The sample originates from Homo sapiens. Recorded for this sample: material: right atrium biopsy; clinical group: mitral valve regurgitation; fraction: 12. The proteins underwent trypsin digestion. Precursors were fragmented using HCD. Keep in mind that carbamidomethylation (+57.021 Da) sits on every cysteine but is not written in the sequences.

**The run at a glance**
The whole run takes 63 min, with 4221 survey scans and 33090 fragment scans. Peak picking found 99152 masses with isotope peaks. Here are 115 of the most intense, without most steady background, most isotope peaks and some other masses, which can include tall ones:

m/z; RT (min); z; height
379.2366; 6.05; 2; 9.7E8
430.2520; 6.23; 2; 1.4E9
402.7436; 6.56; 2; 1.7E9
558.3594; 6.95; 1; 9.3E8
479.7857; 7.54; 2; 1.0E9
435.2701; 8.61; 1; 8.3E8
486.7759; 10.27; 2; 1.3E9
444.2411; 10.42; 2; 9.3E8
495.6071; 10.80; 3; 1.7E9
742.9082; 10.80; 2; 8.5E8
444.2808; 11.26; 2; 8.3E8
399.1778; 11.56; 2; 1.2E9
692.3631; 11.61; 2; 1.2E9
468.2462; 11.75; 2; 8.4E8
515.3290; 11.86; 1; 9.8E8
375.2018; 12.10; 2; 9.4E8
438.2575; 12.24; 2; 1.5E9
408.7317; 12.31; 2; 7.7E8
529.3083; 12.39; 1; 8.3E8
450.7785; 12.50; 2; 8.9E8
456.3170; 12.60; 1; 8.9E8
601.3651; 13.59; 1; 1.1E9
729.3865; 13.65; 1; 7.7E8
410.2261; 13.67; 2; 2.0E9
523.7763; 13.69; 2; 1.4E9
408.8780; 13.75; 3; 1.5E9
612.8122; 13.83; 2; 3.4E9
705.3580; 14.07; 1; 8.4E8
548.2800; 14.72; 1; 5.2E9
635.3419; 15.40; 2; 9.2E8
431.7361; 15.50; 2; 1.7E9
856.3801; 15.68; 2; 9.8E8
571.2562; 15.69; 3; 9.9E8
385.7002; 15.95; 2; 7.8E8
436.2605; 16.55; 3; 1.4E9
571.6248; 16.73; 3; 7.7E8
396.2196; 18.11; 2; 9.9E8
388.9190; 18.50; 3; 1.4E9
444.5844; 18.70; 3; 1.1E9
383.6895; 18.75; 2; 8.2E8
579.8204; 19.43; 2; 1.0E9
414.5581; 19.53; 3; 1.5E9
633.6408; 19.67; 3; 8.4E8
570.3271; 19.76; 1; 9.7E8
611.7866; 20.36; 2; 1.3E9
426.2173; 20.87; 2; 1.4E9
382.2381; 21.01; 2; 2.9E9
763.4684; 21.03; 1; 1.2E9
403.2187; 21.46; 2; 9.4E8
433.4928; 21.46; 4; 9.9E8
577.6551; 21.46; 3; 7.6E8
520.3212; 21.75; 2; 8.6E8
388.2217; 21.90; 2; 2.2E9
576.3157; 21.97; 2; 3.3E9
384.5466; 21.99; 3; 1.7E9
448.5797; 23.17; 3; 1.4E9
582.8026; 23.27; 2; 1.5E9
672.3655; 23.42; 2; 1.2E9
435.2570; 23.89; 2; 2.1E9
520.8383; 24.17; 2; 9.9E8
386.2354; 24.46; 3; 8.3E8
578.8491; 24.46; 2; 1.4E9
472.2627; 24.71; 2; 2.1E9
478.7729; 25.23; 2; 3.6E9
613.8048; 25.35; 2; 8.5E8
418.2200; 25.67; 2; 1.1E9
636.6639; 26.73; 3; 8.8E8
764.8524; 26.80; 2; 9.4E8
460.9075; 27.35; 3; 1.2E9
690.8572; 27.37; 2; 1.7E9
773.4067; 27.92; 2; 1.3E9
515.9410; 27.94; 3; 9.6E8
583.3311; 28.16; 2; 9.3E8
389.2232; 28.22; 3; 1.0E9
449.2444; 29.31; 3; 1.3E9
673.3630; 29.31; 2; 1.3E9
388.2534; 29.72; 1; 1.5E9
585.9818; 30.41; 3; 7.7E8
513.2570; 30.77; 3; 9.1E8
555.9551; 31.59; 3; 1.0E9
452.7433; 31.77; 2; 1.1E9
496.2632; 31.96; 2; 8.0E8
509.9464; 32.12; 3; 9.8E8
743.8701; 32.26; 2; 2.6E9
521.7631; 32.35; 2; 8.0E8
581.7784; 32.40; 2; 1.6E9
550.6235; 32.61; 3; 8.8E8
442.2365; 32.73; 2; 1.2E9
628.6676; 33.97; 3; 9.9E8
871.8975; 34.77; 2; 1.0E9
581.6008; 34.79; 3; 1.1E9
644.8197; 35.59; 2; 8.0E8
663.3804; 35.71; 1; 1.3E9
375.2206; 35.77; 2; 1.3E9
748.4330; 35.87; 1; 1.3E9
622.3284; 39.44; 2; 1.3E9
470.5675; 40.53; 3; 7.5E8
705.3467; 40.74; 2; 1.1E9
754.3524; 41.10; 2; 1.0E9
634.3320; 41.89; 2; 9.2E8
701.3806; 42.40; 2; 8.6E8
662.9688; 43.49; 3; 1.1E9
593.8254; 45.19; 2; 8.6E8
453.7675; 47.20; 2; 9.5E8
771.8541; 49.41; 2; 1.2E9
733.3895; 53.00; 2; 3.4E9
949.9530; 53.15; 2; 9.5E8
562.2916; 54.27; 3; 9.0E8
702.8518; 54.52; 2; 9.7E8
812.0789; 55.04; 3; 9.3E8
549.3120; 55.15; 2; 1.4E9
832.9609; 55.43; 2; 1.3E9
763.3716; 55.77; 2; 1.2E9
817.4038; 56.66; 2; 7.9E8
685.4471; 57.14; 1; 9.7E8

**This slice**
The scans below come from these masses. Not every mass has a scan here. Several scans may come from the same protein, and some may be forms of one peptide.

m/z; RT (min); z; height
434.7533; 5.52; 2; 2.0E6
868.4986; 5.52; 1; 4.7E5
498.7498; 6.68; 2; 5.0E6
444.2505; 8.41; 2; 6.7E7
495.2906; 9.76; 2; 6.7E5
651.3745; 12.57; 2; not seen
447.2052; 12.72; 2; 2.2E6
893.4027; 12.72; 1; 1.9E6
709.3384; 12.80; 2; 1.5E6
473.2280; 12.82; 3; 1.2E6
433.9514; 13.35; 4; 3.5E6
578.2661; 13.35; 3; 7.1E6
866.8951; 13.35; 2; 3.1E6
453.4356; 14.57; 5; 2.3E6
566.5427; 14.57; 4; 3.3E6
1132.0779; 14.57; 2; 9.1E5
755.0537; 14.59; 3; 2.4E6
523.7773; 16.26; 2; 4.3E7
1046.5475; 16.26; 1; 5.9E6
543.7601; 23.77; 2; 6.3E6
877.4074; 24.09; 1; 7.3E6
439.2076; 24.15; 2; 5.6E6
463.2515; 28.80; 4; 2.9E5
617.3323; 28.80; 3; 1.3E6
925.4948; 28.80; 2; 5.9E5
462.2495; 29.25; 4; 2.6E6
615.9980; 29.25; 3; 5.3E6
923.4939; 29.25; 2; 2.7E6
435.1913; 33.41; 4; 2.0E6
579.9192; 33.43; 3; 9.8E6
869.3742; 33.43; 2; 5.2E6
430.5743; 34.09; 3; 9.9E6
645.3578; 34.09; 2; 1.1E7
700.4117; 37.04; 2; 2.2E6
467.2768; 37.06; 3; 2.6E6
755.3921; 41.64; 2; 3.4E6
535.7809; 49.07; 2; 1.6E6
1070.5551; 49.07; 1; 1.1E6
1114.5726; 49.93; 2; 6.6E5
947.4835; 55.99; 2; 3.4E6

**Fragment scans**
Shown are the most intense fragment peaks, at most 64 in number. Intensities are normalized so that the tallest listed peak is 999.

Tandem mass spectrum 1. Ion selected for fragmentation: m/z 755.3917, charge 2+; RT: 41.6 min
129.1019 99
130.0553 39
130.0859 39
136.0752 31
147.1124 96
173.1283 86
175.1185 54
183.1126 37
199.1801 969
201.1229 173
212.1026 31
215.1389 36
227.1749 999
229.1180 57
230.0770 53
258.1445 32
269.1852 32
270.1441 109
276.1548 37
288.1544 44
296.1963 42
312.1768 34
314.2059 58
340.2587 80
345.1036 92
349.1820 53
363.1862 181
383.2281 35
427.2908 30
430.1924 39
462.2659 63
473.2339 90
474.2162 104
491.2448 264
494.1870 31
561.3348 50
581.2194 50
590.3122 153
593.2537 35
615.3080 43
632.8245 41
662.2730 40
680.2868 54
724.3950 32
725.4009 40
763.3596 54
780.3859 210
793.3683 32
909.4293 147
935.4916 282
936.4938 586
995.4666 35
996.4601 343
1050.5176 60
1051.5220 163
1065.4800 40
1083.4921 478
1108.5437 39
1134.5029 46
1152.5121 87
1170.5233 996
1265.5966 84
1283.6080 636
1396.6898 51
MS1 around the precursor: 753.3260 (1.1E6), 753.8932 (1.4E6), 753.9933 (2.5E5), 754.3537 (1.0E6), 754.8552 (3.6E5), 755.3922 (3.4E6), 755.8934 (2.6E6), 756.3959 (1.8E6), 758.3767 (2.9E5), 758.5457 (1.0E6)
Peak annotations: 227.1749: b2, 1170.5233: y10, 199.1801: a2, 1283.6080: y11, 1083.4921: y9, 996.4601: y8, 491.2448: y4, 780.3859: y6, 363.1862: y3, 201.1229: int. LS, 590.3122: y5, 909.4293: y7, 270.1441: int. LSS-H2O, 474.2162: y4-NH3, 129.1019: y1-H2O, 147.1124: y1, 473.2339: y4-H2O, 1152.5121: y10-H2O, 173.1283: int. LS-CO, 1265.5966: y11-H2O, 340.2587: b3, 314.2059: int. LLS, 763.3596: y6-NH3, 1396.6898: y12, 288.1544: int. LSS, 296.1963: int. LLS-H2O, 1065.4800: y9-H2O, 130.0859: y1-NH3, 183.1126: int. LS-H2O, 276.1548: y2, 258.1445: y2-H2O, 494.1870: int. SSEW[Trp->Kynurenin], 427.2908: b4
Putative peptide: LLLSSSEW[Trp->Kynurenin]VQSEK
Conf.: strong, 90%

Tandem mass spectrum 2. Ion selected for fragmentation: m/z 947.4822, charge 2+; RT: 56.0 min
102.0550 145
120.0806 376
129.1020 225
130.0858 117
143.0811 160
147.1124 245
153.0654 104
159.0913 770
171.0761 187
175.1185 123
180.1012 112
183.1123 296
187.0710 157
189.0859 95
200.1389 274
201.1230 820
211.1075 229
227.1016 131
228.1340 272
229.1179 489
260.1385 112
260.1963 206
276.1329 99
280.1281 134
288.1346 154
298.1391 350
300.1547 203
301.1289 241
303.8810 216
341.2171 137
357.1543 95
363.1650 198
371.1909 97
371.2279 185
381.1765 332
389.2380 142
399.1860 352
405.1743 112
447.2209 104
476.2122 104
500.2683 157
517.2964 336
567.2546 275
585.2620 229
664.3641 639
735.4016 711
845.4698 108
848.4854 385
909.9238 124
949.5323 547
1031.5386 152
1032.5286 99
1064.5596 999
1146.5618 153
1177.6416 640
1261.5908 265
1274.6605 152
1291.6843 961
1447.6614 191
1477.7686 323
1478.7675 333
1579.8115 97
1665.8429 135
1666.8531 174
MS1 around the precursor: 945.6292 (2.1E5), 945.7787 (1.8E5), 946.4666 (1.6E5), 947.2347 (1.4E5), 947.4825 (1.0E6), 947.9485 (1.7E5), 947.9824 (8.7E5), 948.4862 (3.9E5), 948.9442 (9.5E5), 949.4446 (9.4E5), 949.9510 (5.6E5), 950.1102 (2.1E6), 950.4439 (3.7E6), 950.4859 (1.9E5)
Peak annotations: 1064.5596: y9, 1291.6843: y11, 201.1230: a2, 159.0913: imm W, 735.4016: y6, 1177.6416: y10, 664.3641: y5, 949.5323: y8, 229.1179: b2, 848.4854: y7, 120.0806: imm F, 399.1860: b4-H2O, 298.1391: b3-H2O, 517.2964: y4, 1478.7675: y12 M+1, 1477.7686: y12, 200.1389: int. NL-CO, 228.1340: int. NL, 147.1124: y1, 301.1289: int. WN, 211.1075: b2-H2O, 585.2620: b5-H2O, 129.1020: y1-H2O, 260.1963: y2, 171.0761: int. ST-H2O, 371.2279: y3-H2O, 1666.8531: y14 M+1, 500.2683: y4-NH3, 288.1346: int. TW, 1274.6605: y11-NH3, 102.0550: a1, 389.2380: y3, 1665.8429: y14, 130.0858: y1-NH3, 405.1743: int. FQE, 260.1385: int. TW-CO, 476.2122: int. AFQE, 276.1329: int. FQ, 371.1909: int. QEL, 189.0859: int. ST
Putative peptide: EVSTWNLDTLAFQELK
Conf.: very strong, 99%
Likely interfering peptide: GELFWDDGESLEVLER (2+, m/z 947.45): 175.1185: y1, 187.0710: b2, 300.1547: b3, 447.2209: b4, 845.4698: y7, 1031.5386: y9, 1146.5618: y10, 1261.5908: y11, 1447.6614: y12

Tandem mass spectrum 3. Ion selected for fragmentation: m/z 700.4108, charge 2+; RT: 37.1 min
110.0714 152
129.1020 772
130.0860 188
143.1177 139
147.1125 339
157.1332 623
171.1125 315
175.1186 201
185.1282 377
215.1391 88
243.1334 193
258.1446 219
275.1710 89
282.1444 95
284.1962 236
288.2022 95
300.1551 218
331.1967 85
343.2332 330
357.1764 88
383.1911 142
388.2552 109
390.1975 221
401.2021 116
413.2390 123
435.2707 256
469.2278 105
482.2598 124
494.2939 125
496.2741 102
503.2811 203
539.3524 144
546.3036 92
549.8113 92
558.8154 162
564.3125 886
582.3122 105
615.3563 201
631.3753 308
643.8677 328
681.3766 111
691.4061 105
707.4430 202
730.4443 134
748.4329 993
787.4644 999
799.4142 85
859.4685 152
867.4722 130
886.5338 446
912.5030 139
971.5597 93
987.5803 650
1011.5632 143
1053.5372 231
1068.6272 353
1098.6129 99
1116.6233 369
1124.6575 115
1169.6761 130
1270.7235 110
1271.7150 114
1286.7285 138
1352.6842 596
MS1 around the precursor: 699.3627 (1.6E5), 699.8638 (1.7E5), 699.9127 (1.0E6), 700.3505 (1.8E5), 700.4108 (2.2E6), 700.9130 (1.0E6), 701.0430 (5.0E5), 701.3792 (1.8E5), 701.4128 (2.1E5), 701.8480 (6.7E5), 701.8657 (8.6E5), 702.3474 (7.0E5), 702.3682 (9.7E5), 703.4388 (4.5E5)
Peak annotations: 787.4644: y7, 129.1020: y1-H2O, 987.5803: y9, 886.5338: y8, 1116.6233: y10, 147.1125: y1, 643.8677: y12 2+, 171.1125: b2, 631.3753: y5, 284.1962: b3, 390.1975: y3, 258.1446: y2-H2O, 300.1551: int. GLE, 503.2811: y4, 615.3563: y11 2+, 243.1334: int. LE, 130.0860: y1-NH3, 558.8154: y10 2+, 143.1177: a2, 1286.7285: y12, 730.4443: y6, 494.2939: y9 2+, 413.2390: b4, 401.2021: int. GLET, 1124.6575: b11, 691.4061: precursor-H2O 2+, 496.2741: b5-H2O, 1098.6129: y10-H2O, 282.1444: int. GLE-H2O, 549.8113: y10-H2O 2+, 215.1391: int. LE-CO, 357.1764: int. INE
Putative peptide: IGLETVGVKINEK
Conf.: very strong, 99%

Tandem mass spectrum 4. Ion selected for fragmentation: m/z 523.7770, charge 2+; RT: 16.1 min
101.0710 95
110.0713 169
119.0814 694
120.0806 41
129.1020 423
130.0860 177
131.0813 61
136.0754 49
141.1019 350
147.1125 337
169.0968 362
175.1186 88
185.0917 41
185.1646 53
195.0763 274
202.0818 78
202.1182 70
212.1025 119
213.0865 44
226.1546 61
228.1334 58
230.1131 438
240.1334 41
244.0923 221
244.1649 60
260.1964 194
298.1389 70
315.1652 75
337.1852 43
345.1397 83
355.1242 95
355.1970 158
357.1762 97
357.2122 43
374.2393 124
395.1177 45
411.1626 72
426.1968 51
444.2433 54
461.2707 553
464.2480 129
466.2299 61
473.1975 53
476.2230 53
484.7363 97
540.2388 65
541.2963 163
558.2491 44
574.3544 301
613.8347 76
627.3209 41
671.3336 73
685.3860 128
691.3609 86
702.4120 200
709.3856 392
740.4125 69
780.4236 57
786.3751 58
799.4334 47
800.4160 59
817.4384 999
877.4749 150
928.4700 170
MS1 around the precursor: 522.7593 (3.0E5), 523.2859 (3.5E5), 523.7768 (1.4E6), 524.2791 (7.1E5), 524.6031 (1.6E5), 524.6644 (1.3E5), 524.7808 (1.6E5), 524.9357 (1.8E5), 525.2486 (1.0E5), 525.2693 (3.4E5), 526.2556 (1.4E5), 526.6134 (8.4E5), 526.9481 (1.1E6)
Peak annotations: 817.4384: y7, 461.2707: y4, 230.1131: b2, 129.1020: y1-H2O, 147.1125: y1, 574.3544: y5, 244.0923: int. QD, 702.4120: y6, 260.1964: y2, 130.0860: y1-NH3, 928.4700: y8-NH3, 464.2480: y8-H2O 2+, 685.3860: y6-NH3, 374.2393: y3, 212.1025: b2-H2O, 357.1762: int. DQI, 101.0710: imm Q, 345.1397: b3, 202.0818: int. SN, 315.1652: int. ISN, 202.1182: a2, 800.4160: y7-NH3, 228.1334: int. NI, 444.2433: y4-NH3, 473.1975: b4, 799.4334: y7-H2O, 213.0865: b2-NH3, 357.2122: y3-NH3
Putative peptide: TQDQISNIK
Conf.: very strong, 99%

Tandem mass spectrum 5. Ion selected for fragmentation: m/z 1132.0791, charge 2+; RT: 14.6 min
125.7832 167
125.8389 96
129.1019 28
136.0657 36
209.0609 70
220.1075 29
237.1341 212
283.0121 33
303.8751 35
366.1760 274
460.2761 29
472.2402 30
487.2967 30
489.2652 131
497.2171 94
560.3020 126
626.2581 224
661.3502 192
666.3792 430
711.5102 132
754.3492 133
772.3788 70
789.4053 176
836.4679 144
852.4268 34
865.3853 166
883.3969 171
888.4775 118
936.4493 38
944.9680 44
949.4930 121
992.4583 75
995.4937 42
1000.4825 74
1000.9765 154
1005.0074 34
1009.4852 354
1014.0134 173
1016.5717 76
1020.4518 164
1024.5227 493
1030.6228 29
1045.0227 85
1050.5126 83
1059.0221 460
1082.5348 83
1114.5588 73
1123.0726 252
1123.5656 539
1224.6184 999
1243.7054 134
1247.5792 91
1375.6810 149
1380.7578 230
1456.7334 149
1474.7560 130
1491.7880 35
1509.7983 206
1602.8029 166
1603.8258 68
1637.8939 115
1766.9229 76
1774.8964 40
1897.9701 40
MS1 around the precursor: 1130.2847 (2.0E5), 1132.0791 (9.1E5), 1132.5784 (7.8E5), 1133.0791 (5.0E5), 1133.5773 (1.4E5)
Peak annotations: 1123.5656: precursor-NH3 2+, 1059.0221: b18 2+, 1009.4852: b17 2+, 366.1760: b3, 1123.0726: precursor-H2O 2+, 1380.7578: y12, 626.2581: b5, 237.1341: b2, 1509.7983: y13, 661.3502: y6, 789.4053: y7, 1014.0134: y17 2+, 883.3969: b7, 1602.8029: b13, 865.3853: b7-H2O, 1020.4518: b8, 1000.9765: b17-NH3 2+, 1456.7334: b12-H2O, 1375.6810: b11, 1243.7054: y11, 754.3492: b6, 489.2652: y4, 1474.7560: b12, 560.3020: y5, 949.4930: y16 2+, 888.4775: y8, 1637.8939: y14, 497.2171: b4, 1247.5792: b10, 1050.5126: b18-NH3 2+, 1082.5348: y18 2+, 1016.5717: y9, 1766.9229: y15, 992.4583: a8, 1000.4825: b17-H2O 2+, 772.3788: y7-NH3, 944.9680: b16 2+, 1897.9701: y16, 1774.8964: b15, 936.4493: b16-NH3 2+, 1491.7880: y13-H2O, 852.4268: b14 2+, 1005.0074: y17-H2O 2+, 472.2402: y4-NH3, 129.1019: y1-H2O
Putative peptide: VHEMEKEHLNKVQTANEVK
Conf.: very strong, 99%

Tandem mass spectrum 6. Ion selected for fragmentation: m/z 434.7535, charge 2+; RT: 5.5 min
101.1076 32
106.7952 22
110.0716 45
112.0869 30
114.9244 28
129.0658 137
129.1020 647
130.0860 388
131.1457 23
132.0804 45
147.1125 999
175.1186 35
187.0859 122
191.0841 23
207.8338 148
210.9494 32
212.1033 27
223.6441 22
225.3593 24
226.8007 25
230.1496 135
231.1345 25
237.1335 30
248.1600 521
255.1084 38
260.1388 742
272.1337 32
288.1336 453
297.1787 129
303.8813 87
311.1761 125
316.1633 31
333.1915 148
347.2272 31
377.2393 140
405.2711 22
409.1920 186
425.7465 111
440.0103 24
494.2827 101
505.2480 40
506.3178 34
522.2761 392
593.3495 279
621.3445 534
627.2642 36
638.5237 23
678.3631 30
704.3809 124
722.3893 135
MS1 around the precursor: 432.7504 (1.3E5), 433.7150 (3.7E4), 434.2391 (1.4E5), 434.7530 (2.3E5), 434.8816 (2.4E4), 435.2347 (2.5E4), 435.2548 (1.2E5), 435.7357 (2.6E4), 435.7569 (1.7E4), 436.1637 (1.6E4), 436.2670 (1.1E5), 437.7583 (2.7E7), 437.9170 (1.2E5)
Peak annotations: 147.1125: y1, 129.1020: y1-H2O, 621.3445: b5, 248.1600: y2, 522.2761: b4, 130.0860: y1-NH3, 593.3495: a5, 409.1920: b3, 377.2393: y6 2+, 230.1496: y2-H2O, 722.3893: b6, 311.1761: b5 2+, 704.3809: b6-H2O, 425.7465: precursor-H2O 2+, 494.2827: a4, 110.0716: imm H, 505.2480: b4-NH3, 255.1084: b2-NH3, 506.3178: int. RHLV, 101.1076: imm K, 272.1337: b2, 347.2272: y3, 112.0869: imm R-NH3, 231.1345: y2-NH3
Putative peptide: DRHLVTK
Conf.: very strong, 99%

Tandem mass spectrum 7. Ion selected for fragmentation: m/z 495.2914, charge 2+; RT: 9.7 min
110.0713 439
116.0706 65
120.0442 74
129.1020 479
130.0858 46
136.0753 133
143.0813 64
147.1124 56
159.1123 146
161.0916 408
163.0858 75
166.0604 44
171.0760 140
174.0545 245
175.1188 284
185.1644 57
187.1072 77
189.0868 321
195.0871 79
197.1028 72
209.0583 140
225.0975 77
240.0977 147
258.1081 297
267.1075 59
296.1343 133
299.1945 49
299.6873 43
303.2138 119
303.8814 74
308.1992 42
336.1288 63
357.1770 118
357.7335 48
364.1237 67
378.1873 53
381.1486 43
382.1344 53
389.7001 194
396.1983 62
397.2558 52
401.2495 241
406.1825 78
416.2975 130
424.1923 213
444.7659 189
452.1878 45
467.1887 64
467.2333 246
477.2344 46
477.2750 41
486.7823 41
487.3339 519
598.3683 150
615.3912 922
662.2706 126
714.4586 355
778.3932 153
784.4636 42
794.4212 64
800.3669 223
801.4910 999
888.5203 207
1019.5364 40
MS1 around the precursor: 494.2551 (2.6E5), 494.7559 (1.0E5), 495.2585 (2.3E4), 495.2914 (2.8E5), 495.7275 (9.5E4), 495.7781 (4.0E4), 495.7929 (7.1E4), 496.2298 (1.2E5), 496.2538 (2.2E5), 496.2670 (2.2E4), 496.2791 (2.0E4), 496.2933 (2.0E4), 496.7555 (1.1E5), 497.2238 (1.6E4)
Peak annotations: 801.4910: y7, 615.3912: y5, 487.3339: y4, 161.0916: a2, 714.4586: y6, 189.0868: b2, 258.1081: b3-H2O, 175.1188: y1, 401.2495: y7 2+, 888.5203: y8, 444.7659: y8 2+, 598.3683: y5-NH3, 159.1123: int. SV-CO, 171.0760: b2-H2O, 416.2975: y3, 303.2138: y2, 357.1770: b4-H2O, 187.1072: int. SV, 357.7335: y6 2+, 299.6873: y5-NH3 2+, 784.4636: y7-NH3, 308.1992: y5 2+
Putative peptide: TSSVQALKR
Conf.: very strong, 99%

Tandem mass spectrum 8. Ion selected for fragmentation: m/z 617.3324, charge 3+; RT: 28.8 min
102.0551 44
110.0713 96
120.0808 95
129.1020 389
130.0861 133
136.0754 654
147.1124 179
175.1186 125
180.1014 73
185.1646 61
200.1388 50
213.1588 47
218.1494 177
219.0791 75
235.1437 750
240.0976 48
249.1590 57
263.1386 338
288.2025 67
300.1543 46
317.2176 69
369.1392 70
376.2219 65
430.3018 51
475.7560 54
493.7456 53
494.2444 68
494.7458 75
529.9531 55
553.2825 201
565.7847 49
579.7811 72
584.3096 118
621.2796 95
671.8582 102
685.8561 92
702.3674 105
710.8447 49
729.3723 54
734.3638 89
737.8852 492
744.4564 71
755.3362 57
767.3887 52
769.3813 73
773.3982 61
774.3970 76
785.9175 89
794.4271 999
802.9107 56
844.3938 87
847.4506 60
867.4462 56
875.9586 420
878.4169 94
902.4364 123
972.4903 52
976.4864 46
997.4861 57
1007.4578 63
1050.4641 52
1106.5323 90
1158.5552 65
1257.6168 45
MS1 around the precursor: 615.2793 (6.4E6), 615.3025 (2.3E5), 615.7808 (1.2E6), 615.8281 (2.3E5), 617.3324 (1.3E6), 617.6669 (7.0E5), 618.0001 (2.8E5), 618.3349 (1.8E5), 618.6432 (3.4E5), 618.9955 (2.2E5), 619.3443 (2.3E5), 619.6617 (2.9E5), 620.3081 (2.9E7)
Peak annotations: 794.4271: y14 2+, 235.1437: a2, 136.0754: imm Y, 737.8852: y13 2+, 875.9586: y15 2+, 129.1020: y1-H2O, 263.1386: b2, 147.1124: y1, 218.1494: y2, 130.0861: y1-NH3, 584.3096: y15 3+, 702.3674: y12 2+, 878.4169: b7, 1106.5323: b9, 785.9175: y14-NH3 2+, 744.4564: y7, 317.2176: y3, 376.2219: b3, 185.1646: int. LV-CO, 867.4462: y15-NH3 2+, 529.9531: y14 3+, 729.3723: y13-NH3 2+, 767.3887: b13 2+, 430.3018: y4, 200.1388: y2-H2O, 710.8447: b12 2+, 213.1588: int. LV, 300.1543: int. GEL, 102.0551: imm E
Putative peptide: VYLACRDVEKGELVAK
Conf.: very strong, 99%

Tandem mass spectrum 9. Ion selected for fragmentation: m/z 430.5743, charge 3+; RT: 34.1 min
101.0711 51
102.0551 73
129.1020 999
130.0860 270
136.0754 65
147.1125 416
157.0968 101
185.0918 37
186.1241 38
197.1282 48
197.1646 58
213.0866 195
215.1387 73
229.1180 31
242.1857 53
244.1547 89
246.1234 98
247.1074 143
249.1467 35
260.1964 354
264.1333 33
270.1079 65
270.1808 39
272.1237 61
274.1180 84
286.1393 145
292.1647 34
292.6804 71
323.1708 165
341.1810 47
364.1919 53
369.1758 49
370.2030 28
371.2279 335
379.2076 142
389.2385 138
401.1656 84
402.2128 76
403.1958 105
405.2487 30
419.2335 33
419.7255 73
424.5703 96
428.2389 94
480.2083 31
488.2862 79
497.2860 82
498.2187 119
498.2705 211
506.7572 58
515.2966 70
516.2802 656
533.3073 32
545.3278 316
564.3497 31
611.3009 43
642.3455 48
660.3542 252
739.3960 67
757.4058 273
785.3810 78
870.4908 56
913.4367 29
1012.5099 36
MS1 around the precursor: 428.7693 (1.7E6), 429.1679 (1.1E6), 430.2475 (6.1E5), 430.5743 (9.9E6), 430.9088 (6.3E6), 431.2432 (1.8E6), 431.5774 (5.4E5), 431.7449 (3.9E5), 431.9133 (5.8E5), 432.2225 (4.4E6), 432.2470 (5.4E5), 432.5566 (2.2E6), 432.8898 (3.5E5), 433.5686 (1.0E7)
Peak annotations: 129.1020: y1-H2O, 516.2802: b4-NH3, 147.1125: y1, 260.1964: y2, 371.2279: y3-H2O, 545.3278: y5, 757.4058: y7, 130.0860: y1-NH3, 660.3542: y6, 213.0866: int. PD, 286.1393: int. GVE, 379.2076: y7 2+, 389.2385: y3, 498.2187: int. PDGVE, 403.1958: b3-NH3, 157.0968: int. GV, 424.5703: precursor-H2O 3+, 274.1180: b2-H2O, 401.1656: int. DGVE, 785.3810: b7-NH3, 402.2128: b3-H2O, 102.0551: imm E, 515.2966: b4-H2O, 739.3960: y7-H2O, 136.0754: imm Y, 270.1079: int. PDG, 272.1237: int. DGV, 506.7572: b9-H2O 2+, 870.4908: y8, 242.1857: y2-H2O, 364.1919: b6-H2O 2+, 101.0711: a1, 369.1758: int. PDGV, 642.3455: y6-H2O, 611.3009: int. PDGVEI, 185.0918: int. PD-CO, 1012.5099: b9-H2O, 292.1647: int. YK, 264.1333: a2, 533.3073: b4, 229.1180: int. VE, 405.2487: int. YKL, 370.2030: y7-H2O 2+
Putative peptide: QYKLPDGVEIK
Conf.: very strong, 99%

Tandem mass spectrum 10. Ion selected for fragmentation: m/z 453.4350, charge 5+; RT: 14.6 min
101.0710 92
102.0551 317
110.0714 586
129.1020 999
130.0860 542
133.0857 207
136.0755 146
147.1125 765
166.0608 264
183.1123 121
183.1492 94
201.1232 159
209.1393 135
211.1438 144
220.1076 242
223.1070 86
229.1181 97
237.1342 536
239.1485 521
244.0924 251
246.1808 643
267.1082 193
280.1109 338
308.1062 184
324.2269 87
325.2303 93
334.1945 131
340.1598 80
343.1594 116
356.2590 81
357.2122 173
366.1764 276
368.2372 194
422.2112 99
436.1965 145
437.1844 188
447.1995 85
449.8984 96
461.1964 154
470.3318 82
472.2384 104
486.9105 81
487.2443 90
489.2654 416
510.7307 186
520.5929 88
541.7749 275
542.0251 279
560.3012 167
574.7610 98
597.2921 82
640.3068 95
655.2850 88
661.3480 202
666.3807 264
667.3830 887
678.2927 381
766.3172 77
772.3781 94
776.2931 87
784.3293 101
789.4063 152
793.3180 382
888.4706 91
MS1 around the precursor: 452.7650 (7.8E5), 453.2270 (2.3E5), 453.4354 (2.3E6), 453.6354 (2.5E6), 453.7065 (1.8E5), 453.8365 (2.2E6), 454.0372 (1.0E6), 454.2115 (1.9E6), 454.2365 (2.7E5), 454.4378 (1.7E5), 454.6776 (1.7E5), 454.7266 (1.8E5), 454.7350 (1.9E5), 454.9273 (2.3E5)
The same neutral mass as scan 5, in a different charge state and at about the same time. Shared peaks include scan 5's b2, b3, y4, y5, y6, y7 and y8.
Peak annotations: 129.1020: y1-H2O, 147.1125: y1, 246.1808: y2, 110.0714: imm H, 130.0860: y1-NH3, 237.1342: b2, 489.2654: y4, 102.0551: imm E, 366.1764: b3, 661.3480: y6, 510.7307: b8 2+, 357.2122: y3-H2O, 560.3012: y5, 789.4063: y7, 209.1393: a2, 343.1594: int. NEV, 472.2384: y4-NH3, 772.3781: y7-NH3, 101.0710: imm Q, 888.4706: y8
Putative peptide: VHEMEKEHLNKVQTANEVK
Conf.: very strong, 99%

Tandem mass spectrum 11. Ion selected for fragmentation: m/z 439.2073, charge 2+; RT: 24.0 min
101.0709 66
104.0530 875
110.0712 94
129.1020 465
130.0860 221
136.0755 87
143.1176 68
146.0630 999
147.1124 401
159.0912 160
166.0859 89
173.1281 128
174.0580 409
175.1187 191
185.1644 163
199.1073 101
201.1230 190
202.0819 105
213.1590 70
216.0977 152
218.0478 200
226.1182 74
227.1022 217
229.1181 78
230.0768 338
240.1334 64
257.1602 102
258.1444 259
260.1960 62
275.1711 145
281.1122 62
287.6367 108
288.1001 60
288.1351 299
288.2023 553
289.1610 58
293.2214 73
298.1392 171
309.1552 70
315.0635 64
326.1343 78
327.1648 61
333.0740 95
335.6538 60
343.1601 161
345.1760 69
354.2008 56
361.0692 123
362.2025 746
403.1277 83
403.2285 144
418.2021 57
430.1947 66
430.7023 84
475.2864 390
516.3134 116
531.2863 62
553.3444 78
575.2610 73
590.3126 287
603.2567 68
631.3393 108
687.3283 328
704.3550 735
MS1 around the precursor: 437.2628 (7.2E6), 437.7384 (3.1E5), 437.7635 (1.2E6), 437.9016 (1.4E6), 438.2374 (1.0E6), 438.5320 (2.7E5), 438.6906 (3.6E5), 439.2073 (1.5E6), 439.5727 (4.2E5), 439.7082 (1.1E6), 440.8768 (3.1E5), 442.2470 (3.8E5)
Peak annotations: 146.0630: a1, 104.0530: imm M, 362.2025: y3, 704.3550: y6, 129.1020: y1-H2O, 174.0580: b1, 147.1124: y1, 475.2864: y4, 230.0768: int. ND, 687.3283: y6-NH3, 590.3126: y5, 258.1444: y2-NH3, 130.0860: y1-NH3, 201.1230: int. IS, 343.1601: int. NDI, 216.0977: int. SQ, 275.1711: y2, 173.1281: int. IS-CO, 202.0819: int. ND-CO, 257.1602: y2-H2O, 403.1277: b3, 229.1181: int. DI, 345.1760: y3-NH3, 101.0709: imm Q, 430.1947: int. NDIS, 288.1001: b2
Putative peptide: [Acetyl]-MNDISQK
Conf.: very strong, 99%

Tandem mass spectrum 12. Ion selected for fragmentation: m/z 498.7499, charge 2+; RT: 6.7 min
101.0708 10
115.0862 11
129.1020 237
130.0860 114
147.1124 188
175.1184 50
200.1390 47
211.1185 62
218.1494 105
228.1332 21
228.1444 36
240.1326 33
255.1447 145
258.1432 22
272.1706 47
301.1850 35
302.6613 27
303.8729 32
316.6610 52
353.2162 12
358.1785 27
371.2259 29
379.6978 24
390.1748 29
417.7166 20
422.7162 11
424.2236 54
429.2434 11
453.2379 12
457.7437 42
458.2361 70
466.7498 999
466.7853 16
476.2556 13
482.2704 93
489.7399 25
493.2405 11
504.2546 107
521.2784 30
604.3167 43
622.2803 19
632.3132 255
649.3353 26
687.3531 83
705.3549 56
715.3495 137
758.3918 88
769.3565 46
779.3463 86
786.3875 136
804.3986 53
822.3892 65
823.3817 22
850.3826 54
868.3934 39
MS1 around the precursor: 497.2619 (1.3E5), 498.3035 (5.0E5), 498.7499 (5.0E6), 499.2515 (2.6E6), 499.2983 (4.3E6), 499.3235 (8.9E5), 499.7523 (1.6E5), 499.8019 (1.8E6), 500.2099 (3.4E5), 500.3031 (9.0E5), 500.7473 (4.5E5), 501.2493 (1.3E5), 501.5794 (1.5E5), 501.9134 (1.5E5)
Peak annotations: 466.7498: precursor-CH4SO 2+, 632.3132: b5, 129.1020: y1-H2O, 147.1124: y1, 715.3495: b6-CH4SO, 786.3875: b7-CH4SO, 130.0860: y1-NH3, 504.2546: b4, 218.1494: y2, 779.3463: b6, 822.3892: a7, 211.1185: b2-NH3, 705.3549: y6-CH4SO, 850.3826: b7, 316.6610: b5 2+, 200.1390: y2-H2O, 769.3565: y6, 604.3167: a5, 228.1444: b2, 301.1850: y3-CH4SO, 390.1748: b6 2+, 489.7399: precursor-H2O 2+, 622.2803: y5, 429.2434: y4-CH4SO, 493.2405: y4, 101.0708: imm Q
Putative peptide: ARFEQM[Oxidation]AK
Conf.: very strong, 99%

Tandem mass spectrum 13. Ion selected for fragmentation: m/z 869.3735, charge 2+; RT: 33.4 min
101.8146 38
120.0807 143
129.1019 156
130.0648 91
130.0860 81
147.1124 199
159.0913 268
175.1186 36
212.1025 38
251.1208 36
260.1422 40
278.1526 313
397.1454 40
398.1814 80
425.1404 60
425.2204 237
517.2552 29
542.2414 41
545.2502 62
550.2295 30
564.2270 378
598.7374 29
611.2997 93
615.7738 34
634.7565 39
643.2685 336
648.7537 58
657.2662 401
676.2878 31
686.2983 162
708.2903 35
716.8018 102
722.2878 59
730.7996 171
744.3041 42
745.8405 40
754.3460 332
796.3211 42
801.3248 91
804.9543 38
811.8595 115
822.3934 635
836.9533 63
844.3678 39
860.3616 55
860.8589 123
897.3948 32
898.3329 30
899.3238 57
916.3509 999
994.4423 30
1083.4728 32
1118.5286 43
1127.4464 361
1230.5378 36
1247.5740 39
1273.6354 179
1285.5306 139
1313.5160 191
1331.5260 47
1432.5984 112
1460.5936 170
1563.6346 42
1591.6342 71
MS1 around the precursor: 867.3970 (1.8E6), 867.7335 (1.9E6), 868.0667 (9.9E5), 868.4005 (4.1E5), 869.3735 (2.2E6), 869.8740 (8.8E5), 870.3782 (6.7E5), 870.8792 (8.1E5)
Peak annotations: 916.3509: b8, 822.3934: y6, 657.2662: b11 2+, 564.2270: b10 2+, 1127.4464: b10, 754.3460: y12 2+, 278.1526: y2, 159.0913: imm W, 425.2204: y3, 147.1124: y1, 1313.5160: b11, 730.7996: b12 2+, 1460.5936: b12, 129.1019: y1-H2O, 120.0807: imm F, 1285.5306: a11, 860.8589: precursor-NH3 2+, 811.8595: y13 2+, 1432.5984: a12, 611.2997: y4, 801.3248: b7, 130.0860: y1-NH3, 398.1814: int. PNW, 1591.6342: b13, 545.2502: int. PNWF, 425.1404: b4, 722.2878: b12-NH3 2+, 648.7537: b11-NH3 2+, 899.3238: b8-NH3, 860.3616: precursor-H2O 2+, 744.3041: b6, 796.3211: b13 2+, 1563.6346: a13, 745.8405: y12-NH3 2+, 260.1422: y2-H2O, 397.1454: a4, 212.1025: int. PN, 676.2878: int. PNWFM, 898.3329: b8-H2O, 994.4423: y8
Putative peptide: N[Deamidated]DGHYRGDPNWFMK
Conf.: very strong, 99%

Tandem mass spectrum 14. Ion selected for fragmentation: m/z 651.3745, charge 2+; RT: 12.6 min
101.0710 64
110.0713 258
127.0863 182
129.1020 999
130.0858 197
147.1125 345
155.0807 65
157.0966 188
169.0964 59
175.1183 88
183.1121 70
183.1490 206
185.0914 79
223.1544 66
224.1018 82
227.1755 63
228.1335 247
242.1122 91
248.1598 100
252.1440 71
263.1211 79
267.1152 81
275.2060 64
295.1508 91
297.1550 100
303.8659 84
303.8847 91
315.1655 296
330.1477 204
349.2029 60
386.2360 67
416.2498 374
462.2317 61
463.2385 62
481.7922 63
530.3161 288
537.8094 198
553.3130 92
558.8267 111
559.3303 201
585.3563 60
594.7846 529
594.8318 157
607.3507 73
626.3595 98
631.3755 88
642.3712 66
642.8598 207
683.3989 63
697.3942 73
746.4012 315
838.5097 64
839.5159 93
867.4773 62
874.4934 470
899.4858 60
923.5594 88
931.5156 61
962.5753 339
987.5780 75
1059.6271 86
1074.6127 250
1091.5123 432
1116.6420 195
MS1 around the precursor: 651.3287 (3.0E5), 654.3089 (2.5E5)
Peak annotations: 129.1020: y1-H2O, 874.4934: y7, 147.1125: y1, 746.4012: y6, 315.1655: b3, 1074.6127: y9, 228.1335: b2, 642.8598: precursor-NH3 2+, 537.8094: y9 2+, 130.0858: y1-NH3, 594.8318: y10 2+, 297.1550: b3-H2O, 631.3755: y5, 987.5780: y8, 386.2360: y3-NH3, 642.3712: precursor-H2O 2+, 275.2060: y2, 101.0710: imm Q, 899.4858: b8
Putative peptide: LNSIKDVEQKK
Conf.: very strong, 99%

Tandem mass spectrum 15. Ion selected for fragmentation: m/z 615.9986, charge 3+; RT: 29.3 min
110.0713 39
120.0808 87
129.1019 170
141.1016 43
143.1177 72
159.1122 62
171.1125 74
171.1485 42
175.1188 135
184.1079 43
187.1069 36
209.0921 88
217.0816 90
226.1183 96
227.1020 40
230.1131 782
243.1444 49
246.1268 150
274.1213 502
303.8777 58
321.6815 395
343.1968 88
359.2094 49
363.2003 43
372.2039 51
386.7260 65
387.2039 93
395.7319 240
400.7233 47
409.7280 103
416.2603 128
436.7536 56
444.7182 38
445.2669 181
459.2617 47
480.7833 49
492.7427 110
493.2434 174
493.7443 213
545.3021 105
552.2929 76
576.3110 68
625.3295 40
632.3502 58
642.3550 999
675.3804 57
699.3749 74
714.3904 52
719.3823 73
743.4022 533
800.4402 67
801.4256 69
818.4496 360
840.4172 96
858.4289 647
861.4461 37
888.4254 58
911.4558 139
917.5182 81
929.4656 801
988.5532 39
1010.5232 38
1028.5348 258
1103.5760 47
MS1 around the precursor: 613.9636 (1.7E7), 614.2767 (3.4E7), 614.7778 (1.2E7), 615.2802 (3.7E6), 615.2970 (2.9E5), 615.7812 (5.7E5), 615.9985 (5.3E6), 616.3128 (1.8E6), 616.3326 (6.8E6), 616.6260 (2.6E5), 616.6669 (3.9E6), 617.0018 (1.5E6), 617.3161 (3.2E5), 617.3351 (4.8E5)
Peak annotations: 642.3550: y5, 929.4656: y8, 858.4289: y7, 743.4022: y6, 321.6815: y5 2+, 818.4496: b8, 1028.5348: y9, 911.4558: y8-H2O, 175.1188: y1, 416.2603: y3, 545.3021: y4, 409.7280: b8 2+, 226.1183: b2-NH3, 840.4172: y7-H2O, 217.0816: int. DT, 209.0921: int. PE-H2O, 120.0808: imm F, 917.5182: b9, 552.2929: b11 2+, 171.1125: int. VA, 719.3823: b7, 143.1177: int. VA-CO, 801.4256: b8-NH3, 800.4402: b8-H2O, 159.1122: int. SV-CO, 632.3502: b6, 372.2039: y6 2+, 243.1444: b2, 400.7233: b8-H2O 2+, 1103.5760: b11, 459.2617: b9 2+, 363.2003: y6-H2O 2+, 625.3295: y5-NH3, 227.1020: int. PE, 988.5532: b10, 1010.5232: y9-H2O, 187.1069: int. SV
Putative peptide: NKGKGFSVVADTPELQR
Conf.: very strong, 99%

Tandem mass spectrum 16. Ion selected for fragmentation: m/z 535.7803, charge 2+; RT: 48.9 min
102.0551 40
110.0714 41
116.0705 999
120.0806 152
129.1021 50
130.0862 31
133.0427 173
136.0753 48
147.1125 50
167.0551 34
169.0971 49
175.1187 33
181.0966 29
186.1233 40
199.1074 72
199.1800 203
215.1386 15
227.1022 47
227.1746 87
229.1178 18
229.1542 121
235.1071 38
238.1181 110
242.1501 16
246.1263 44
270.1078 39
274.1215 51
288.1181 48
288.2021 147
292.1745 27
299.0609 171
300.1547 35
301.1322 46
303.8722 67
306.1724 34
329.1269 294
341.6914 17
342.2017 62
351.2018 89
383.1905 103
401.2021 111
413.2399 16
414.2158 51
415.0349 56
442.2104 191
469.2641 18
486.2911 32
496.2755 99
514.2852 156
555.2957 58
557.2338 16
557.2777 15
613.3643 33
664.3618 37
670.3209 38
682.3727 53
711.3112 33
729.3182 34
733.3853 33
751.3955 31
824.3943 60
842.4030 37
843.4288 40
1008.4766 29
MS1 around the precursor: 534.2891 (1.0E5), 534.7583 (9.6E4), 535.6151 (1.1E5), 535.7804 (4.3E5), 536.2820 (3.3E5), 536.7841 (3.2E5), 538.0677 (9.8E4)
Peak annotations: 116.0705: y1, 329.1269: int. PAC, 199.1800: a2, 442.2104: y4-H2O, 133.0427: imm C(cam), 514.2852: b5, 229.1542: y2, 401.2021: int. LDAT, 496.2755: b5-H2O, 227.1746: b2, 342.2017: b3, 824.3943: b8-H2O, 682.3727: b7, 288.1181: int. DAT, 270.1078: int. DAT-H2O, 664.3618: b7-H2O, 842.4030: b8, 300.1547: int. LDA, 486.2911: a5, 413.2399: b4, 557.2777: y5
Putative peptide: ILDATPACLP
Conf.: very strong, 99%

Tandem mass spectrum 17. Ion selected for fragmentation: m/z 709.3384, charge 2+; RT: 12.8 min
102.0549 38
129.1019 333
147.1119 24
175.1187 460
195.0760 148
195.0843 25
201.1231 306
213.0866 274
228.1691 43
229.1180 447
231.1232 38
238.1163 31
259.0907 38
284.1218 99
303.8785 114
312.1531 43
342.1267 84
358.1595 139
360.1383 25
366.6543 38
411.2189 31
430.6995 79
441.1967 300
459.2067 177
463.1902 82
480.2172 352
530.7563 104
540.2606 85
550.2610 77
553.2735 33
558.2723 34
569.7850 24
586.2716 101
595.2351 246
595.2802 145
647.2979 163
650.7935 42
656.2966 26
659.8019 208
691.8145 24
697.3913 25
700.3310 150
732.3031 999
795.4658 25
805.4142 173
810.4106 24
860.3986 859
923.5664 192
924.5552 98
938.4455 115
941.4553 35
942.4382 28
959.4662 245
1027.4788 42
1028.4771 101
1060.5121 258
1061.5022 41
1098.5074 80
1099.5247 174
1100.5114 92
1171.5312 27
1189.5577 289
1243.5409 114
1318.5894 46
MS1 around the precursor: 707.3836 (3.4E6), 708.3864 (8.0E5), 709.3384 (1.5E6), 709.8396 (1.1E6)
Peak annotations: 732.3031: y5, 860.3986: y6, 175.1187: y1, 229.1180: b2, 480.2172: y3, 201.1231: a2, 441.1967: b4-H2O, 1189.5577: y9, 1060.5121: y8, 959.4662: y7, 659.8019: y10 2+, 459.2067: b4, 805.4142: b7-H2O, 700.3310: precursor-H2O 2+, 595.2802: y9 2+, 358.1595: b3, 938.4455: b8, 1243.5409: b10, 530.7563: y8 2+, 586.2716: y9-H2O 2+, 540.2606: b5-H2O, 342.1267: int. EET-H2O, 463.1902: y3-NH3, 430.6995: y6 2+, 1318.5894: y10, 228.1691: int. VK, 650.7935: y10-H2O 2+, 102.0549: imm E, 366.6543: y5 2+, 259.0907: int. EE, 941.4553: y7-H2O, 558.2723: b5, 942.4382: y7-NH3, 1171.5312: y9-H2O, 360.1383: int. EET
Putative peptide: VEETVKHDW[Trp->Kynurenin]DR
Conf.: strong, 90%

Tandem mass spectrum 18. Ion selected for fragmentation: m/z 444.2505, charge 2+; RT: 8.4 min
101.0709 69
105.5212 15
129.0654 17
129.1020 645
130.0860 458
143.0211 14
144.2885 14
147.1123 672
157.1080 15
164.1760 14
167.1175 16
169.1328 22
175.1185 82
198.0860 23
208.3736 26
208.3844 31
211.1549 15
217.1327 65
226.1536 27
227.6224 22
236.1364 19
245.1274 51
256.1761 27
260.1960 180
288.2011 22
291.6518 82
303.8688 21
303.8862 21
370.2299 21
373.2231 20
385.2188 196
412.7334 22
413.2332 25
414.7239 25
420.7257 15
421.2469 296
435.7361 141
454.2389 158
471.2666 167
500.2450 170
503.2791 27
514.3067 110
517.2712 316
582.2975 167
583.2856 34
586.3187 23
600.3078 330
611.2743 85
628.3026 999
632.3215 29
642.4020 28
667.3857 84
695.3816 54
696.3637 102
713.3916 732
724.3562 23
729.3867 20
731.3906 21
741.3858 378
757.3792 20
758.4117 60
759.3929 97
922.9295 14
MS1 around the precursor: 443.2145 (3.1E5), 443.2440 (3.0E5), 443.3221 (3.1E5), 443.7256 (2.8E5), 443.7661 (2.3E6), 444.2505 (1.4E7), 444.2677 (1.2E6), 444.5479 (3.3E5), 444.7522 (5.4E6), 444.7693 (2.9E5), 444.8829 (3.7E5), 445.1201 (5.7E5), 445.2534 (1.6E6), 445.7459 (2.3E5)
Peak annotations: no ion series assigned
Putative peptide: no confident match

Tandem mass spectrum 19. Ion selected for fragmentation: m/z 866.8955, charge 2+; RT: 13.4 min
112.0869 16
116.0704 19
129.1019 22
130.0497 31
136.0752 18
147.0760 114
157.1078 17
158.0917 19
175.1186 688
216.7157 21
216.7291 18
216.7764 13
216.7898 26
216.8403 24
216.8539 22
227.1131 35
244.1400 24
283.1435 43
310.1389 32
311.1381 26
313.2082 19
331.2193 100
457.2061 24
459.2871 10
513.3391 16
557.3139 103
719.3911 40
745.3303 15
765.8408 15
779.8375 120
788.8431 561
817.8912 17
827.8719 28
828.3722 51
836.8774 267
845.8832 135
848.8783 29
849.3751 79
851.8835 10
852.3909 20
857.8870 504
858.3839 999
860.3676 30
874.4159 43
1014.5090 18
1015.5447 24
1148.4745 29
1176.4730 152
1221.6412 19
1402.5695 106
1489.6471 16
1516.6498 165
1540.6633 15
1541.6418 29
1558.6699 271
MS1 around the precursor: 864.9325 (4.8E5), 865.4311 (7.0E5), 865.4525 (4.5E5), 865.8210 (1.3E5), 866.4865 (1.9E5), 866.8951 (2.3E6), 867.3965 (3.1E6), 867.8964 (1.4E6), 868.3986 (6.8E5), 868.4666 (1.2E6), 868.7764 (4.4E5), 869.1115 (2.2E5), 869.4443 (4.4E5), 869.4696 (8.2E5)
Peak annotations: 858.3839: precursor-NH3 2+, 175.1186: y1, 857.8870: precursor-H2O 2+, 1558.6699: b15, 1176.4730: b12, 779.8375: b15 2+, 1402.5695: b14, 557.3139: y4, 331.2193: y2, 874.4159: y7, 227.1131: b2-NH3, 1148.4745: a12, 1541.6418: b15-NH3, 244.1400: b2, 158.0917: y1-NH3, 313.2082: y2-H2O, 157.1078: y1-H2O, 112.0869: imm R-NH3, 1489.6471: y14, 1540.6633: b15-H2O, 745.3303: y14 2+
Putative peptide: SRMGPSGGEGMEPERR
Conf.: strong, 90%

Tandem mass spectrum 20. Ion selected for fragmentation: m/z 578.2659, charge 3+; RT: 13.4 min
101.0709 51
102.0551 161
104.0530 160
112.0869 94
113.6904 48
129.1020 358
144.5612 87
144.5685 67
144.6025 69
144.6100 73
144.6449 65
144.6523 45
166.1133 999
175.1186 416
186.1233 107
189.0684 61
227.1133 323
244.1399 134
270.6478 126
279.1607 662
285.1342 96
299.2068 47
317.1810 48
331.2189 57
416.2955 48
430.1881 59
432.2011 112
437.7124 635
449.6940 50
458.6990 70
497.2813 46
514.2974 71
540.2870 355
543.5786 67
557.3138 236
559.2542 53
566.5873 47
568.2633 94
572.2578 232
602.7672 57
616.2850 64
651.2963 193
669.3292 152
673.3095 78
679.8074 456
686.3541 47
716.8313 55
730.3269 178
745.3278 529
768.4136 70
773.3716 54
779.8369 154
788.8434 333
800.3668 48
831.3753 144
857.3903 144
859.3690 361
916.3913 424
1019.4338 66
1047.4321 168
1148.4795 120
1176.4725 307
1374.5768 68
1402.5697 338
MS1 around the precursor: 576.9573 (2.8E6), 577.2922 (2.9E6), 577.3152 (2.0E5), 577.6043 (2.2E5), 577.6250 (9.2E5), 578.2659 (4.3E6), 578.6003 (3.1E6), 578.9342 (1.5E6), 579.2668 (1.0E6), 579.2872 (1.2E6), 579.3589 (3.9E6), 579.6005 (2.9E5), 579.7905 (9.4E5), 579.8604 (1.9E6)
Same neutral mass as scan 19, at another charge and at about the same time. Shared peaks include that scan's b2, b12, b14, b15 2+, y1, y2, y4 and y14 2+.
Peak annotations: 166.1133: y2 2+, 279.1607: y4 2+, 437.7124: y7 2+, 745.3278: y14 2+, 679.8074: y13 2+, 916.3913: b10, 175.1186: y1, 859.3690: b9, 540.2870: y4-NH3, 1402.5697: b14, 227.1133: b2-NH3, 1176.4725: b12, 557.3138: y4, 572.2578: precursor-H2O 3+, 651.2963: y12 2+, 730.3269: b8, 1047.4321: b11, 102.0551: imm E, 104.0530: imm M, 779.8369: b15 2+, 669.3292: y5-NH3, 857.3903: y7-NH3, 831.3753: a9, 244.1399: b2, 270.6478: y4-NH3 2+, 1148.4795: a12, 432.2011: b4, 112.0869: imm R-NH3, 673.3095: b7, 458.6990: b10 2+, 1374.5768: a14, 1019.4338: a11, 616.2850: b6, 189.0684: int. MG, 430.1881: b9 2+, 602.7672: y11 2+, 331.2189: y2, 559.2542: y10 2+, 449.6940: b10-H2O 2+, 800.3668: y6-NH3, 686.3541: y5
Putative peptide: SRMGPSGGEGMEPERR
Conf.: very strong, 99%

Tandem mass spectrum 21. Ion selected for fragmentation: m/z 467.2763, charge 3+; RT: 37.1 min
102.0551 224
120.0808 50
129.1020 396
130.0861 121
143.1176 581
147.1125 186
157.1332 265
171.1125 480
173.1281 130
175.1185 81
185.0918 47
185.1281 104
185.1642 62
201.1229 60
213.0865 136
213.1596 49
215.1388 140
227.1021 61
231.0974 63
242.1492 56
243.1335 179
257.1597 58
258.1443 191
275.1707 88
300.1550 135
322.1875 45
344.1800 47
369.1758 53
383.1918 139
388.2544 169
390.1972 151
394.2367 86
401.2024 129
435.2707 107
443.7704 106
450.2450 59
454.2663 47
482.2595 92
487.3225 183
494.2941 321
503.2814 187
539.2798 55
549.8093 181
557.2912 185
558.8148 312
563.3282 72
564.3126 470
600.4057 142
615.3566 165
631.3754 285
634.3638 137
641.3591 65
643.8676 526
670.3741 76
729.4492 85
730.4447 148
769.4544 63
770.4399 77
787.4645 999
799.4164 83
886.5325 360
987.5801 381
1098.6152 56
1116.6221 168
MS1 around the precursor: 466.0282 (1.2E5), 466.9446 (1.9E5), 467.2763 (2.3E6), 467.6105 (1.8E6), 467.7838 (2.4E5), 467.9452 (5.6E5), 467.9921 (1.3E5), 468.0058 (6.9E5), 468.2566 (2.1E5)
The same neutral mass as scan 3, in a different charge state and at about the same time. The peaks in common include that scan's y7, y8, y9, y9 2+, y10, y10 2+, y11 2+ and y12 2+.
Peak annotations: 787.4645: y7, 143.1176: a2, 643.8676: y12 2+, 171.1125: b2, 129.1020: y1-H2O, 987.5801: y9, 886.5325: y8, 494.2941: y9 2+, 558.8148: y10 2+, 631.3754: y5, 102.0551: imm E, 258.1443: y2-H2O, 503.2814: y4, 147.1125: y1, 549.8093: y10-H2O 2+, 243.1335: int. LE, 1116.6221: y10, 615.3566: y11 2+, 390.1972: y3, 730.4447: y6, 215.1388: int. LE-CO, 213.0865: int. ET-H2O, 300.1550: int. GLE, 173.1281: int. TV-CO, 401.2024: int. GLET, 130.0861: y1-NH3, 443.7704: y8 2+, 394.2367: y7 2+, 770.4399: y7-NH3, 670.3741: b7, 231.0974: int. ET, 201.1229: int. TV, 1098.6152: y10-H2O, 344.1800: int. LET
Putative peptide: IGLETVGVKINEK
Conf.: very strong, 99%

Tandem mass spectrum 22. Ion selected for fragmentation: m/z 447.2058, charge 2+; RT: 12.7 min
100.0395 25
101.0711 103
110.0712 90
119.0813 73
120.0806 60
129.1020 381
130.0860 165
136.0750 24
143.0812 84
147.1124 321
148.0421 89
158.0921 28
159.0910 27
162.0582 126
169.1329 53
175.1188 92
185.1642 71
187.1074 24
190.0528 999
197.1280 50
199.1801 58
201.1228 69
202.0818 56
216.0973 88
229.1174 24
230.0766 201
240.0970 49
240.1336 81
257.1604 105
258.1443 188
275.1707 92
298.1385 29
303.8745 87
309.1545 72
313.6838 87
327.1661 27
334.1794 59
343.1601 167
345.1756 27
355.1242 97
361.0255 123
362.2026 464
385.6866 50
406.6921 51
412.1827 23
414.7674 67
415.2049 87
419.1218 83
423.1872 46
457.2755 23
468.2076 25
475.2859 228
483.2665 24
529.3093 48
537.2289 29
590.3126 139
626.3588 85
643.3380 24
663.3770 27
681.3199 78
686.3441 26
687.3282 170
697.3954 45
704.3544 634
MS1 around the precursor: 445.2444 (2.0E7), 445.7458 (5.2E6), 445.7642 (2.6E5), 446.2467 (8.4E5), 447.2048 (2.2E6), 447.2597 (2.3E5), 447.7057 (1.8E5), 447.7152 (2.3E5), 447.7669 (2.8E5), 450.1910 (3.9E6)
Compared with scan 11, the neutral mass is about 16.00 Da heavier. Recurring here: scan 11's y1, y2, y3, y4, y5 and y6. Shifted by that mass: scan 11's b1 to 190.0528, b3 to 419.1218.
Peak annotations: 190.0528: b1, 704.3544: y6, 362.2026: y3, 129.1020: y1-H2O, 147.1124: y1, 475.2859: y4, 230.0766: int. ND, 258.1443: y2-NH3, 687.3282: y6-NH3, 343.1601: int. NDI, 130.0860: y1-NH3, 590.3126: y5, 162.0582: a1, 257.1604: y2-H2O, 101.0711: imm Q, 355.1242: b3-CH4SO, 275.1707: y2, 216.0973: int. SQ, 415.2049: precursor-CH4SO 2+, 419.1218: b3, 201.1228: int. IS, 202.0818: int. ND-CO, 240.0970: b2-CH4SO, 345.1756: y3-NH3, 686.3441: y6-H2O, 468.2076: b4-CH4SO, 229.1174: int. DI, 457.2755: y4-H2O
Putative peptide: [Acetyl]-M[Oxidation]NDISQK
Conf.: very strong, 99%

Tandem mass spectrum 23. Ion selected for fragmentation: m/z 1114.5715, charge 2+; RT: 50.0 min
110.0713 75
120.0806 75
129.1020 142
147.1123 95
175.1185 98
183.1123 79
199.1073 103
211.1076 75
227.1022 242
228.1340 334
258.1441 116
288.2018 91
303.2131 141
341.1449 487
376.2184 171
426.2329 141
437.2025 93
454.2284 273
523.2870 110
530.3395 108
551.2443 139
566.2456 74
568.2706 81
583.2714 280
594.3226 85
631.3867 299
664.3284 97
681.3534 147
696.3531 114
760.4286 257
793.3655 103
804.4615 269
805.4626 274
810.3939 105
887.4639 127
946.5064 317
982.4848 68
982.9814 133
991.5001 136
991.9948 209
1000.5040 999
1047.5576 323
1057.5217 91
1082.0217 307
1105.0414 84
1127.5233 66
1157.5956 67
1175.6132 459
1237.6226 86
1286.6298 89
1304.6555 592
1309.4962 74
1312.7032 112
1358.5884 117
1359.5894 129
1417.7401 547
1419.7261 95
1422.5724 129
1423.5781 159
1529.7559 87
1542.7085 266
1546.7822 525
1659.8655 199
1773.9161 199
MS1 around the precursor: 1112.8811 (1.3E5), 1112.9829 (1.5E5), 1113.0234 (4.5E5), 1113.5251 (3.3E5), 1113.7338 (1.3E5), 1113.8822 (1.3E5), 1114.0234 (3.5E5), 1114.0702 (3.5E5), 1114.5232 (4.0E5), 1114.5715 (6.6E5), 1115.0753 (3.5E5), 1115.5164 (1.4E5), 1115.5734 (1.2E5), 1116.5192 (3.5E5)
Peak annotations: 1000.5040: y16 2+, 1304.6555: y10, 1417.7401: y11, 1546.7822: y12, 341.1449: int. NPE, 1175.6132: y9, 228.1340: b2, 1047.5576: y8, 946.5064: y7, 631.3867: y5, 583.2714: int. PENLE, 454.2284: b4, 760.4286: y6, 227.1022: int. PE, 991.9948: y16-NH3 2+, 1659.8655: y13, 1773.9161: y14, 681.3534: b6, 129.1020: y1-H2O, 426.2329: a4, 303.2131: y2, 551.2443: b5-NH3, 991.5001: y16-H2O 2+, 887.4639: y14 2+, 696.3531: int. PENLEL, 530.3395: y4, 810.3939: b7, 199.1073: int. PE-CO, 793.3655: b7-NH3, 664.3284: b6-NH3, 147.1123: y1, 437.2025: b4-NH3, 1057.5217: y17 2+, 1529.7559: y12-NH3, 568.2706: b5, 211.1076: b2-NH3, 1157.5956: y9-H2O
Putative peptide: LNPENLELEQTWETNIRK selected as M+1
Conf.: very strong, 99%

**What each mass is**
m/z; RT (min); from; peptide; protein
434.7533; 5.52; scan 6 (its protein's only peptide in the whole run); DRHLVTK; GPAT3 (rests on one peptide)
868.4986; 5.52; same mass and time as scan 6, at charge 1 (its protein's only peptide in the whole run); DRHLVTK; GPAT3 (rests on one peptide)
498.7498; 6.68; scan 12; ARFEQM[Oxidation]AK; NEXN
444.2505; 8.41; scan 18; unlabelled; -
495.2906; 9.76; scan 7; TSSVQALKR; DST
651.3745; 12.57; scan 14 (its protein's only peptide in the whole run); LNSIKDVEQKK; ABCE1 (rests on one peptide)
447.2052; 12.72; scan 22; [Acetyl]-M[Oxidation]NDISQK; NEXN
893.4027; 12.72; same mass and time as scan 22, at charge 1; [Acetyl]-M[Oxidation]NDISQK; NEXN
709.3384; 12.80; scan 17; VEETVKHDW[Trp->Kynurenin]DR; TXNRD1
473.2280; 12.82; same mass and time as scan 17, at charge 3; VEETVKHDW[Trp->Kynurenin]DR; TXNRD1
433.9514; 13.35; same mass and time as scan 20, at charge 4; SRMGPSGGEGMEPERR; LASP1
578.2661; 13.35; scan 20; SRMGPSGGEGMEPERR; LASP1
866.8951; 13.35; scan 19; SRMGPSGGEGMEPERR; LASP1
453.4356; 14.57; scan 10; VHEMEKEHLNKVQTANEVK; KIF5B
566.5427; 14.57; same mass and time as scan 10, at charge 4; VHEMEKEHLNKVQTANEVK; KIF5B
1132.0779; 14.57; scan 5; VHEMEKEHLNKVQTANEVK; KIF5B
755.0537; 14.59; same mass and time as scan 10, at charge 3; VHEMEKEHLNKVQTANEVK; KIF5B
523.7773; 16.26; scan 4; TQDQISNIK; LASP1
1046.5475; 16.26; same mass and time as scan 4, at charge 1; TQDQISNIK; LASP1
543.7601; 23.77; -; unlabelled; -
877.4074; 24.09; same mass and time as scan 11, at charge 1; [Acetyl]-MNDISQK; NEXN
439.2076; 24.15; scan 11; [Acetyl]-MNDISQK; NEXN
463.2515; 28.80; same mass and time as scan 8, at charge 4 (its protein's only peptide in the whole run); VYLACRDVEKGELVAK; RDH11 (rests on one peptide)
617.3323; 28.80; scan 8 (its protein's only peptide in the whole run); VYLACRDVEKGELVAK; RDH11 (rests on one peptide)
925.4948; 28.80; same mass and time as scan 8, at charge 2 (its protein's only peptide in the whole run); VYLACRDVEKGELVAK; RDH11 (rests on one peptide)
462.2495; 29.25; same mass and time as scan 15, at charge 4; NKGKGFSVVADTPELQR; LASP1
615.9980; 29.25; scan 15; NKGKGFSVVADTPELQR; LASP1
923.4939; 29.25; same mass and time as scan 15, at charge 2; NKGKGFSVVADTPELQR; LASP1
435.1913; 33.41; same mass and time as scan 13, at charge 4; N[Deamidated]DGHYRGDPNWFMK; TAGLN
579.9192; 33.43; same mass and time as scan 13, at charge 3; N[Deamidated]DGHYRGDPNWFMK; TAGLN
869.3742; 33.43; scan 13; N[Deamidated]DGHYRGDPNWFMK; TAGLN
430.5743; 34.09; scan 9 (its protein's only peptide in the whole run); QYKLPDGVEIK; HSPB3 (rests on one peptide)
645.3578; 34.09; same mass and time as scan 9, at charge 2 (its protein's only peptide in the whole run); QYKLPDGVEIK; HSPB3 (rests on one peptide)
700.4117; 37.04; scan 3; IGLETVGVKINEK; TXNRD1
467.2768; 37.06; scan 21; IGLETVGVKINEK; TXNRD1
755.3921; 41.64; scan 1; LLLSSSEW[Trp->Kynurenin]VQSEK; MLYCD
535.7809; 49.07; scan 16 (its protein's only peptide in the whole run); ILDATPACLP; NUBP2 (rests on one peptide)
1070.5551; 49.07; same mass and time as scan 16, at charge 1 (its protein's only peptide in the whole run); ILDATPACLP; NUBP2 (rests on one peptide)
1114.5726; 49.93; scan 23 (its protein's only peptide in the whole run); LNPENLELEQTWETNIRK selected as M+1; MYOC (rests on one peptide)
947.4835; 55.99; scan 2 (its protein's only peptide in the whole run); EVSTWNLDTLAFQELK; MYOC (rests on one peptide)

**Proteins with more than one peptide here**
- Scans 2 and 23: 2 peptides of Myocilin (MYOC, Q99972). These scans cover residues 201-216 and 406-423 of its 504 residues.
- Scans 3, 17 and 21: 2 peptides of Thioredoxin reductase 1, cytoplasmic (TXNRD1, Q16881). These scans cover residues 240-250 and 450-462 of its 649 residues.
- Scans 4, 15, 19 and 20: 3 peptides of LIM and SH3 domain protein 1 (LASP1, Q14847). These scans cover residues 93-109, 113-121 and 129-144 of its 261 residues.
- Scans 11, 12 and 22: 2 peptides of Nexilin (NEXN, Q0ZGT2). These scans cover residues 1-7 and 515-522 of its 675 residues.